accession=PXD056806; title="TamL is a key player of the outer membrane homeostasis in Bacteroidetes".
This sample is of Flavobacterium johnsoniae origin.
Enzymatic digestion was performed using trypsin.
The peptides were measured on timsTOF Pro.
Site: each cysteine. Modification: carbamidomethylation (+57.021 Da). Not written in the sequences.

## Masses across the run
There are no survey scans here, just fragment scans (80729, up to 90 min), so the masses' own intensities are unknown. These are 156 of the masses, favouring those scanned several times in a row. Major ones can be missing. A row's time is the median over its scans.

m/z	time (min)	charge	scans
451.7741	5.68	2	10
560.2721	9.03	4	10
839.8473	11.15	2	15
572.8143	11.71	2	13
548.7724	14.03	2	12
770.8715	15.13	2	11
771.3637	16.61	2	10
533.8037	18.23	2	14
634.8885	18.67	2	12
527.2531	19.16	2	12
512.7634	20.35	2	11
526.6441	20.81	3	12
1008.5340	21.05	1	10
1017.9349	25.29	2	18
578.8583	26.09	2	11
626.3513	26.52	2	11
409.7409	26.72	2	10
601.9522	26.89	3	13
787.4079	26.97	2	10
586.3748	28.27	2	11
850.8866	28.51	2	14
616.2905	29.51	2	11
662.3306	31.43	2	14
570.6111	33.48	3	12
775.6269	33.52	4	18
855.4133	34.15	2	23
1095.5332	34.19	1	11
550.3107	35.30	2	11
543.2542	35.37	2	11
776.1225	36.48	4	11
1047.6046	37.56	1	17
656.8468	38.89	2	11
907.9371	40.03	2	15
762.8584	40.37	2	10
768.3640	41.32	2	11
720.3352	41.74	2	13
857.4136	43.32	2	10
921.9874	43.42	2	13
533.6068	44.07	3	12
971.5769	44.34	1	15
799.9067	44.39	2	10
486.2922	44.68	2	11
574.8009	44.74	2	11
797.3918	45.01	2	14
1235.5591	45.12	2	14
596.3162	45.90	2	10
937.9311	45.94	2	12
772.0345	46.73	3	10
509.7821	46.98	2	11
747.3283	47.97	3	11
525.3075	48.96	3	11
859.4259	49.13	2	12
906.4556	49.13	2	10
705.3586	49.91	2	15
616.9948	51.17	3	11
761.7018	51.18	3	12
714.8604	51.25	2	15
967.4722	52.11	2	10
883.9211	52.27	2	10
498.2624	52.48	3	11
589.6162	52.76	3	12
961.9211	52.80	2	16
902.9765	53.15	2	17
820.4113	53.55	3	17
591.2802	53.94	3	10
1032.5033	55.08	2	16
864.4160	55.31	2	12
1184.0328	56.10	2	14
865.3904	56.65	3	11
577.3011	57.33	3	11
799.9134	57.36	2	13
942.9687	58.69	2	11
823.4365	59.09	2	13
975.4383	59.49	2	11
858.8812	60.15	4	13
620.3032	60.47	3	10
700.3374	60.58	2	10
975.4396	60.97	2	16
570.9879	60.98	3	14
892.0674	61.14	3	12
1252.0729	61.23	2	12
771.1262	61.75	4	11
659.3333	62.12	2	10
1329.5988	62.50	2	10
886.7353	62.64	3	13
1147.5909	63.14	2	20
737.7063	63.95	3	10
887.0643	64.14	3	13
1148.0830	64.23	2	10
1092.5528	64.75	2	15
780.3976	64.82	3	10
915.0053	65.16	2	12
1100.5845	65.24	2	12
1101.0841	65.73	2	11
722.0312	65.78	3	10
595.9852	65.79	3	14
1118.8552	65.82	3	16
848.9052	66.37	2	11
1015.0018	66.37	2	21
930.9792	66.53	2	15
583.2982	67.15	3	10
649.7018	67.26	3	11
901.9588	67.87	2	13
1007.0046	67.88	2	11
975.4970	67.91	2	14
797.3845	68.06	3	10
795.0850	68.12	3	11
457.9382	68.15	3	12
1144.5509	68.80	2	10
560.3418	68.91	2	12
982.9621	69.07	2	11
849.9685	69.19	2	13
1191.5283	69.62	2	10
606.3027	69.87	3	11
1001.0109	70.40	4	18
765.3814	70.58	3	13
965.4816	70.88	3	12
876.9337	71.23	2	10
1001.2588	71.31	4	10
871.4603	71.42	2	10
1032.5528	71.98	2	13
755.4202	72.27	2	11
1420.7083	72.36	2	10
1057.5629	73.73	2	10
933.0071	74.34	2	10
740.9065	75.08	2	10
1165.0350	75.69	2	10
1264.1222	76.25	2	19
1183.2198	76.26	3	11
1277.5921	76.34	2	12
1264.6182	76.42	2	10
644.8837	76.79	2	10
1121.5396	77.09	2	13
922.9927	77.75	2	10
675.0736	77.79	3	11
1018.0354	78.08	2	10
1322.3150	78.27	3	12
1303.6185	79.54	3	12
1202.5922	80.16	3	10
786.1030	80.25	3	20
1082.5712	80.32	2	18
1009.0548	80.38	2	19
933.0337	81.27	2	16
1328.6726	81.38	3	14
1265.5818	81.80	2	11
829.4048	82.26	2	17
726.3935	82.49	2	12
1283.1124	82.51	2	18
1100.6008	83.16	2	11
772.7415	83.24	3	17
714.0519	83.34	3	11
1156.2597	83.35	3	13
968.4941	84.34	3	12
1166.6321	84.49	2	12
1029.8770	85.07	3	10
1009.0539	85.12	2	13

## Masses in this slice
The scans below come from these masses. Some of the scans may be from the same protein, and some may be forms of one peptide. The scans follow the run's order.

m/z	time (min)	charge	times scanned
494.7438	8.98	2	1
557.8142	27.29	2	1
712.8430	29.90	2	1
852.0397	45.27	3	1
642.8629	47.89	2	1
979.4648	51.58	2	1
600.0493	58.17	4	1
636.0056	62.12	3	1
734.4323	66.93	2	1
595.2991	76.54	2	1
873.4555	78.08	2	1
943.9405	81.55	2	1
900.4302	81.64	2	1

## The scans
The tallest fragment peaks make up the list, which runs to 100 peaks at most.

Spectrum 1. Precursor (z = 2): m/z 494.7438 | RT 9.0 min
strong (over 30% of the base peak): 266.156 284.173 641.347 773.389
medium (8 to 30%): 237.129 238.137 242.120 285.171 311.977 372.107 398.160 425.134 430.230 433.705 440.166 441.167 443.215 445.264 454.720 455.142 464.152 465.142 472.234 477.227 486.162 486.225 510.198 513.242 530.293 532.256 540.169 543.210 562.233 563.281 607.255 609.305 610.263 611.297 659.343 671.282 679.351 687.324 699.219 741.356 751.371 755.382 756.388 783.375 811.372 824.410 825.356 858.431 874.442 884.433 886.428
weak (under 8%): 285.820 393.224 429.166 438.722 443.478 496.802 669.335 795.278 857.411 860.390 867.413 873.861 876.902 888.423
Likeliest peptide: NTNEFVHK
Assignment confidence: 98%
Source protein: Aminotransferase, class V (Fjoh_2795, A5FG50)
Fragment matches: 773.389: y6; 284.173: y2; 641.347: y5-18; 486.225: parent-17^2; 441.167: b4-18; 659.343: y5; 874.442: y7; 513.242: internal EFVH; 825.356: b7-17; 755.382: y6-18; 857.411: y7-17

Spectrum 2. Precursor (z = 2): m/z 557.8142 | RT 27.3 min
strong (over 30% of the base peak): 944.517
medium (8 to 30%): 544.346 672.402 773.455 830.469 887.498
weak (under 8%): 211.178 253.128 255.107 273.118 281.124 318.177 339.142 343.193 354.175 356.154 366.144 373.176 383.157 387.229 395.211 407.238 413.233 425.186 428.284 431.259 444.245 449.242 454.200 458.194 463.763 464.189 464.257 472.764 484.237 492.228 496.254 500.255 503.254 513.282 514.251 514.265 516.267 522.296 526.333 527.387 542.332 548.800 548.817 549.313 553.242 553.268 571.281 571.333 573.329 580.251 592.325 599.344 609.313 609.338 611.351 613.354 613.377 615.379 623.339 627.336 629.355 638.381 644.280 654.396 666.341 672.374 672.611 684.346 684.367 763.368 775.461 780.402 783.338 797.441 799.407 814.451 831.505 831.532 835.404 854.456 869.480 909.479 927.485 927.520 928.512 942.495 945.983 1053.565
Likeliest peptide: DVLDQLLGNK
Assignment confidence: 90%
Source protein: a variant or close relative of CarboxypepD_reg-like domain-containing protein (Fjoh_4789, A5FAH9)
Fragment matches: 672.402: y6; 544.346: y5; 431.259: y4; 548.800: parent-18^2; 571.281: b5; 666.341: b6-18; 318.177: y3; 854.456: b8; 684.346: b6; 553.268: b5-18; 797.441: b7; 780.402: b7-17

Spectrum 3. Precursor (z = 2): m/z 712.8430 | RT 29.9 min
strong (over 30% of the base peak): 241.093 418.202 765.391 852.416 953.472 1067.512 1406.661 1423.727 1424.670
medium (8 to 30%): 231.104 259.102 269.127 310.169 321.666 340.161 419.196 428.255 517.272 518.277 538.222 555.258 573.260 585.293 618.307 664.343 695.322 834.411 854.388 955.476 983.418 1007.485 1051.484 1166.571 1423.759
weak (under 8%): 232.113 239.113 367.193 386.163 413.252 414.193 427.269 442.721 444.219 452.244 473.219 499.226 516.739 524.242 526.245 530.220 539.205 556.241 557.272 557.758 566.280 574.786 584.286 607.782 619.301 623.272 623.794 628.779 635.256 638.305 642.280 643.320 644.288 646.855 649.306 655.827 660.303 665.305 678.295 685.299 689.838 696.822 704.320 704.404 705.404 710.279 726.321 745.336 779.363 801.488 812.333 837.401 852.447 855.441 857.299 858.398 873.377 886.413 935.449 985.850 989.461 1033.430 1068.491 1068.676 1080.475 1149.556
Likeliest peptide: NGSVNTSTFVQDR
Assignment confidence: 99%
Source protein: CarboxypepD_reg-like domain-containing protein (Fjoh_4789, A5FAH9)
Fragment matches: 852.416: y7; 1067.512: y9; 1424.670: parent; 765.391: y6; 418.202: y3; 953.472: y8; 241.093: b3-18; 1166.571: y10; 664.343: y5; 259.102: b3; 340.161: b4-18; 618.307: y11-18^2; 573.260: b6; 834.411: y7-18; 555.258: b6-18; 517.272: y4; 1007.485: b10; 1149.556: y10-17; 655.827: y12^2; 660.303: b7; 642.280: b7-18; 574.786: y10-18^2; 704.320: parent-17^2; 989.461: b10-18; 556.241: b6-17; 935.449: y8-18

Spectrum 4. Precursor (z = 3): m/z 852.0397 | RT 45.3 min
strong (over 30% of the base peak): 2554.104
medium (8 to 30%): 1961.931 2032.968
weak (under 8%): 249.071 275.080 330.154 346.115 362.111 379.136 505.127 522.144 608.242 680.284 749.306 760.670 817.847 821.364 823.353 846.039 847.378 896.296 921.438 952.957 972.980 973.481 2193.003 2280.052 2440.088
Likeliest peptide: GGCSCAGTYGHYLLHVDQETSNK
Assignment confidence: 90%
Source protein: Aminotransferase, class V (Fjoh_2795, A5FG50)
Fragment matches: 2554.104: parent; 1961.931: y17; 2032.968: y18; 2193.003: y19; 2280.052: y20; 2440.088: y21; 817.847: b15^2; 275.080: b3; 846.039: parent-18^3; 821.364: y7; 522.144: b5; 362.111: b4; 952.957: y16^2; 896.296: b9-18; 749.306: b14^2

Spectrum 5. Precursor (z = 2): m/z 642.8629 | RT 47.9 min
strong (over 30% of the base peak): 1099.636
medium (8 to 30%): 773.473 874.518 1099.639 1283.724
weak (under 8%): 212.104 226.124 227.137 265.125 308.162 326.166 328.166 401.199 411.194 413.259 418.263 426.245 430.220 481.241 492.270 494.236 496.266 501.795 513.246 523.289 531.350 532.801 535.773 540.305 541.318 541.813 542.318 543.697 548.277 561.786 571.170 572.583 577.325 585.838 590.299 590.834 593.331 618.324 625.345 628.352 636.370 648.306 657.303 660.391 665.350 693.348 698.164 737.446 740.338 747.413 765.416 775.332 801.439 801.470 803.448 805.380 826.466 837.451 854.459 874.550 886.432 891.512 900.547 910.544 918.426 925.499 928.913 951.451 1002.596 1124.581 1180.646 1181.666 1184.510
Likeliest peptide: NAPQTIELTAVK
Assignment confidence: 99%
Source protein: CarboxypepD_reg-like domain-containing protein (Fjoh_4789, A5FAH9)
Fragment matches: 1099.636: y10; 773.473: y7; 874.518: y8; 585.838: y11^2; 660.391: y6; 542.318: y10-17^2+i; 541.813: y10-17^2; 541.318: y10-18^2; 531.350: y5; 494.236: b5-18; 501.795: y9^2; 577.325: y11-17^2; 265.125: b3-18; 418.263: y4; 1002.596: y9; 411.194: b4

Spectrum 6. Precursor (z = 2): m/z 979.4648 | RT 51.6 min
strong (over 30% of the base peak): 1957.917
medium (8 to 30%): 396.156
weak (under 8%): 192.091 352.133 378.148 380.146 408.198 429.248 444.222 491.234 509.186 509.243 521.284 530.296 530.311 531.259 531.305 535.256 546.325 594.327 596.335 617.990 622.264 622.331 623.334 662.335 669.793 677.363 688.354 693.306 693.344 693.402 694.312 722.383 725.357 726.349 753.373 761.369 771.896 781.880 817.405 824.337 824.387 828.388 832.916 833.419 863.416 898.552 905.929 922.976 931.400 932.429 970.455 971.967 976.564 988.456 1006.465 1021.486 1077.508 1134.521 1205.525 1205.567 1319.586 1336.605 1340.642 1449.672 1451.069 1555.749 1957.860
Likeliest peptide: MYTILMAGASEQKEEEK
Assignment confidence: 99%
Source protein: CarboxypepD_reg-like domain-containing protein (Fjoh_4789, A5FAH9)
Fragment matches: 1957.917: parent; 396.156: b3; 1336.605: y12; 1134.521: y10; 970.455: parent-18^2; 1006.465: y8; 491.234: b4-18; 378.148: b3-18; 509.243: b4; 1449.672: y13; 1205.567: y11; 781.880: y14^2; 594.327: a5; 1077.508: y9; 622.331: b5; 988.456: y8-18; 662.335: y5; 1021.486: b10-18; 753.373: b6; 725.357: y13^2; 863.416: b8-18; 1319.586: y12-17

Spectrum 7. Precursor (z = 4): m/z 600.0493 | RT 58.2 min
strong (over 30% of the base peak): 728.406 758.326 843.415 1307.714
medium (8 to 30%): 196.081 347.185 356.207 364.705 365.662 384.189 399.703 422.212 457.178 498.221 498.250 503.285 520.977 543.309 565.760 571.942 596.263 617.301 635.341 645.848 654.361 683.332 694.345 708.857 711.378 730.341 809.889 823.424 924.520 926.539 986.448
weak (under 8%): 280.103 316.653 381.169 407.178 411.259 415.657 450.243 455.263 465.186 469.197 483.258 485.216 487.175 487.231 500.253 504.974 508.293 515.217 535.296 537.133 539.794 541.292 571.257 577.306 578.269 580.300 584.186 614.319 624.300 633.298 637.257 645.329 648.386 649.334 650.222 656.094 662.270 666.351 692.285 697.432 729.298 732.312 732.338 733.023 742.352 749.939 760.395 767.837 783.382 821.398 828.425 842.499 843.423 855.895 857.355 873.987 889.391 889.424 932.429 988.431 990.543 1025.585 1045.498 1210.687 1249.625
Likeliest peptide: DTKLVNGDLTPTPSDADGDPIQK
Assignment confidence: 60%
Source protein: Uncharacterized alpha/beta hydrolase domain (SAMN05444388_102422, A0A1M5J950), if the peptide is right
Fragment matches: 728.406: b7; 422.212: b8^2; 654.361: b6-17; 711.378: b7-17; 364.705: b7^2; 1045.498: y10; 843.423: b8

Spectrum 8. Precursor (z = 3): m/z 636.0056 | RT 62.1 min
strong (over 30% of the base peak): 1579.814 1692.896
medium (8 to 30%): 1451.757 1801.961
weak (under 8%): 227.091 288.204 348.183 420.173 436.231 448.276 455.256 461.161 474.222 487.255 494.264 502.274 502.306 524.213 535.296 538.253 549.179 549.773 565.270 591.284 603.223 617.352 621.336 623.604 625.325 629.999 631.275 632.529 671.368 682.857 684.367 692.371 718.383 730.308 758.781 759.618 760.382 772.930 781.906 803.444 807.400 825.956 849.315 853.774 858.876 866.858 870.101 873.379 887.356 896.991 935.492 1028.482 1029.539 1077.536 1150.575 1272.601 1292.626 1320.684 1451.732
Likeliest peptide: NVLQSTLTNKDGAFELR
Assignment confidence: 98%
Source protein: CarboxypepD_reg-like domain-containing protein (Fjoh_4789, A5FAH9)
Fragment matches: 1692.896: y15; 1579.814: y14; 1451.757: y13; 682.857: y12^2; 692.371: y6; 625.325: b6-18; 629.999: parent-18^3; 807.400: y7; 288.204: y2; 781.906: y14-17^2; 455.256: b4; 935.492: y8; 617.352: y5-18; 1150.575: y10

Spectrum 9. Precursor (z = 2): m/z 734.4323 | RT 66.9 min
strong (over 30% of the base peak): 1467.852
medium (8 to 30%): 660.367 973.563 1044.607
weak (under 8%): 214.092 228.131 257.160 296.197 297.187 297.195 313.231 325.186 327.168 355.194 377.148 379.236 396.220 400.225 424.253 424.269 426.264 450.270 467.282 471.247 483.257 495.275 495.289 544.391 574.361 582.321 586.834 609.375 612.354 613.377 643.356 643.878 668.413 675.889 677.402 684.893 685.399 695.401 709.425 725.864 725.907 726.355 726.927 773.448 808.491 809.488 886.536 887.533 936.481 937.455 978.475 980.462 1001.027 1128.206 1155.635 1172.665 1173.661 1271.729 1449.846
Likeliest peptide: VPVQASLIPSISTR
Assignment confidence: 80%
Other candidates: VPVQASLIPSLSTR 15%
Leucine and isoleucine cannot be told apart here.
Source protein: CarboxypepD_reg-like domain-containing protein (Fjoh_4789, A5FAH9)
Fragment matches (best match): 1467.852: parent; 660.367: y6; 1044.607: y10; 973.563: y9; 773.448: y7; 1271.729: y12; 808.491: b8; 424.253: b4; 582.321: b6; 1173.661: y11+i; 495.289: b5; 684.893: y13^2; 1172.665: y11; 483.257: internal PVQAS; 887.533: b9-18; 396.220: internal PVQA; 586.834: y11^2; 325.186: internal PVQ; 695.401: b7; 677.402: b7-18; 886.536: y8; 725.907: parent-17^2; 1155.635: y11-17; 296.197: b3; 675.889: y13-18^2

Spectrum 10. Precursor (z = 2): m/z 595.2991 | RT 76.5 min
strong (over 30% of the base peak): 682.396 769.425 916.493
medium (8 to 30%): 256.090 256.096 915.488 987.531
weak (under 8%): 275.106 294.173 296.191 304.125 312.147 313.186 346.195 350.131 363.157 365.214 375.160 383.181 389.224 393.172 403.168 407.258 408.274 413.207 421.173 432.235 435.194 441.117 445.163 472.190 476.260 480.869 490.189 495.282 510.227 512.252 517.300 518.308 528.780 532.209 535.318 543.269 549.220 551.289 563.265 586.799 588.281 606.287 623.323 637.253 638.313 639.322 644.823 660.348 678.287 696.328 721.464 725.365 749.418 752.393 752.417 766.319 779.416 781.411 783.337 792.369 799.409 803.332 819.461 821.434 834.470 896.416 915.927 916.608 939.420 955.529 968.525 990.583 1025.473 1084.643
Likeliest peptide: DSAFSFQLFK
Assignment confidence: 99%
Source protein: CarboxypepD_reg-like domain-containing protein (Fjoh_4789, A5FAH9)
Fragment matches: 769.425: y6; 916.493: y7; 682.396: y5; 987.531: y8; 256.090: b3-18; 752.393: y6-17; 896.416: b8; 528.780: y9-18^2; 535.318: y4; 783.337: b7; 490.189: b5-18; 1025.473: b9-18; 421.173: b4

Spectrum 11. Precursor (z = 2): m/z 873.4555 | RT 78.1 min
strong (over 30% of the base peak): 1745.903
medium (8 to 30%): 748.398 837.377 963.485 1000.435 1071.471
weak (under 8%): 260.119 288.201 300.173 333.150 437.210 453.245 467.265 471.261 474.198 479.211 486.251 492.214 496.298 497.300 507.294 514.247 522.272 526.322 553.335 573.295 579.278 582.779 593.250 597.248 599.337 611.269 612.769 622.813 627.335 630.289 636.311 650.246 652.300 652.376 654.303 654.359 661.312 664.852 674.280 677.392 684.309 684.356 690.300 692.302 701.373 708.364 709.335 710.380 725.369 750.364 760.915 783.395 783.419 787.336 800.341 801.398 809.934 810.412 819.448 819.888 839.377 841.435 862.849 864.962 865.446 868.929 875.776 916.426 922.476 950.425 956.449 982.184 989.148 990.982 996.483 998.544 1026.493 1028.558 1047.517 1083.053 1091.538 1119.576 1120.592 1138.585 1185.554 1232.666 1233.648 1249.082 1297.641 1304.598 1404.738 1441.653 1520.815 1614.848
Likeliest peptide: MPVWLGVGGTPESFIR
Assignment confidence: 90%
Source protein: Probable oxidoreductase, LLM family (SAMN05444388_104266, A0A1M6UST1)
Fragment matches: 1745.903: parent; 963.485: y9; 748.398: y6; 627.335: b5; 783.419: b7; 1232.666: y12; 486.251: a4; 1119.576: y11; 599.337: a5; 300.173: a3; 684.356: b6; 514.247: b4; 701.373: y13-17^2; 1614.848: y15; 288.201: y2
Likely interfering peptide: TSSYATGPANLGNSLIAYFNENDAK, 3+, precursor 873.42. Ions: 611.269: b6; 690.300: y6; 837.377: y7; 950.425: b10; 1000.435: y8; 1071.471: y9; 1297.641: y11

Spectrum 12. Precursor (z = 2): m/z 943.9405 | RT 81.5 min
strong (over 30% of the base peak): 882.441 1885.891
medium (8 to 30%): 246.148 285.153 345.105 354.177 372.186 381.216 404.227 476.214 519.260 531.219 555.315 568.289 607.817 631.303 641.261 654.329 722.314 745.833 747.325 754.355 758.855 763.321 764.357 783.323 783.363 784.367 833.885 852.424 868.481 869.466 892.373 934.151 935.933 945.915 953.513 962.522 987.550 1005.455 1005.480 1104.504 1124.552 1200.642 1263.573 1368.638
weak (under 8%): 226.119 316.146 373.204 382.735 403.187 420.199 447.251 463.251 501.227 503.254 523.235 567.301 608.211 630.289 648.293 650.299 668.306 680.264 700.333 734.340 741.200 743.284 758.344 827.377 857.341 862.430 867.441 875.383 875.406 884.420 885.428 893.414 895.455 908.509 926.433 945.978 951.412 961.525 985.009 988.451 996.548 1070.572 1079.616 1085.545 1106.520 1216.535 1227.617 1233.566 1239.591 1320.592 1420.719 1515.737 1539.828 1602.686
Likeliest peptide: NAVSFEDELVESWFKS
Assignment confidence: 99%
Source protein: Aminotransferase, class V (Fjoh_2795, A5FG50)
Fragment matches: 882.441: y7; 381.216: y3; 892.373: b8; 783.363: y6; 654.329: y5; 372.186: b4; 285.153: b3; 1005.455: b9; 763.321: b7; 1368.638: y11; 354.177: b4-18; 1124.552: y9; 519.260: b5; 1104.504: b10; 758.344: y12^2; 630.289: b6-18; 567.301: y4; 1216.535: b11-17; 1233.566: b11; 1239.591: y10; 648.293: b6; 1320.592: b12

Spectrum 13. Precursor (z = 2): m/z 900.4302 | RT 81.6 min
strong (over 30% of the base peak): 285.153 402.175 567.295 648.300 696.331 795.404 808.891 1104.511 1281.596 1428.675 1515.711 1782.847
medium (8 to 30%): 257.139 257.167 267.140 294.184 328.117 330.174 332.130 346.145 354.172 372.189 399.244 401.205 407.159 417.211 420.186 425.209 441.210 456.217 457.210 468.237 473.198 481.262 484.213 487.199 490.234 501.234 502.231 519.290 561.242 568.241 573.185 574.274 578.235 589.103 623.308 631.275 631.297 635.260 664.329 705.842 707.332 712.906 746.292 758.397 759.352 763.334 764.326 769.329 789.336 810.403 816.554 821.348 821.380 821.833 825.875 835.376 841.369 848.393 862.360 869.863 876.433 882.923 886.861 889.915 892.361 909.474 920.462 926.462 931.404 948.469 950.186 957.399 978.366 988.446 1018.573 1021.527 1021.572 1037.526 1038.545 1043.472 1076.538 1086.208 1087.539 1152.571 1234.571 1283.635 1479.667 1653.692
Compared with scan 12, this peptide measures about 87.02 Da lighter. Shared peaks include that scan's b3, b4, b6, b7, b8 and b10. Moved by the same mass: that scan's y5 to 567.295 (y4 here), y6 to 696.331 (y5 here), y7 to 795.404 (y6 here), y9 to 1037.526 (y8 here), y10 to 1152.571 (y9 here).
Likeliest peptide: NAVSFEDELVESWFK
Assignment confidence: 99%
Source protein: Aminotransferase, class V (Fjoh_2795, A5FG50)
Fragment matches: 696.331: y5; 1281.596: y10; 1515.711: y12; 285.153: b3; 795.404: y6; 1428.675: y11; 648.300: b6; 567.295: y4; 1104.511: b10; 1152.571: y9; 763.334: b7; 892.361: b8; 502.231: b5-17; 354.172: b4-18; 267.140: b3-18; 705.842: y11-18^2; 631.275: b6-17; 372.189: b4; 746.292: b7-17; 1037.526: y8; 294.184: y2

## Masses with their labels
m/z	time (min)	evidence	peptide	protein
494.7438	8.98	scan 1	NTNEFVHK	Aminotransferase, class V (A5FG50)
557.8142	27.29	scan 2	DVLDQLLGNK	a variant or close relative of CarboxypepD_reg-like domain-containing protein (A5FAH9)
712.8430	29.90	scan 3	NGSVNTSTFVQDR	CarboxypepD_reg-like domain-containing protein (A5FAH9)
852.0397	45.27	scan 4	GGCSCAGTYGHYLLHVDQETSNK	Aminotransferase, class V (A5FG50)
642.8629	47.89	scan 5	NAPQTIELTAVK	CarboxypepD_reg-like domain-containing protein (A5FAH9)
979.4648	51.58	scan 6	MYTILMAGASEQKEEEK	CarboxypepD_reg-like domain-containing protein (A5FAH9)
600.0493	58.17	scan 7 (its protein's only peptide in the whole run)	DTKLVNGDLTPTPSDADGDPIQK (uncertain)	Uncharacterized alpha/beta hydrolase domain (A0A1M5J950), if the peptide is right (rests on one peptide)
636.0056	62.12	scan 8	NVLQSTLTNKDGAFELR	CarboxypepD_reg-like domain-containing protein (A5FAH9)
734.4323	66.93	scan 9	VPVQASLIPSISTR (I or L uncertain)	CarboxypepD_reg-like domain-containing protein (A5FAH9)
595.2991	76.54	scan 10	DSAFSFQLFK	CarboxypepD_reg-like domain-containing protein (A5FAH9)
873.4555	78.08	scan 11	MPVWLGVGGTPESFIR	Probable oxidoreductase, LLM family (A0A1M6UST1)
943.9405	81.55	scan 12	NAVSFEDELVESWFKS	Aminotransferase, class V (A5FG50)
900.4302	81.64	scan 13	NAVSFEDELVESWFK	Aminotransferase, class V (A5FG50)

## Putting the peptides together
- Scans 1, 4, 12 and 13: 4 peptides of Aminotransferase, class V (Fjoh_2795, A5FG50). These scans cover residues 394-416 and 472-495 of its 495 residues.
- Scans 2, 3, 5, 6, 8, 9 and 10: 7 peptides of CarboxypepD_reg-like domain-containing protein (Fjoh_4789, A5FAH9) or of its close relatives.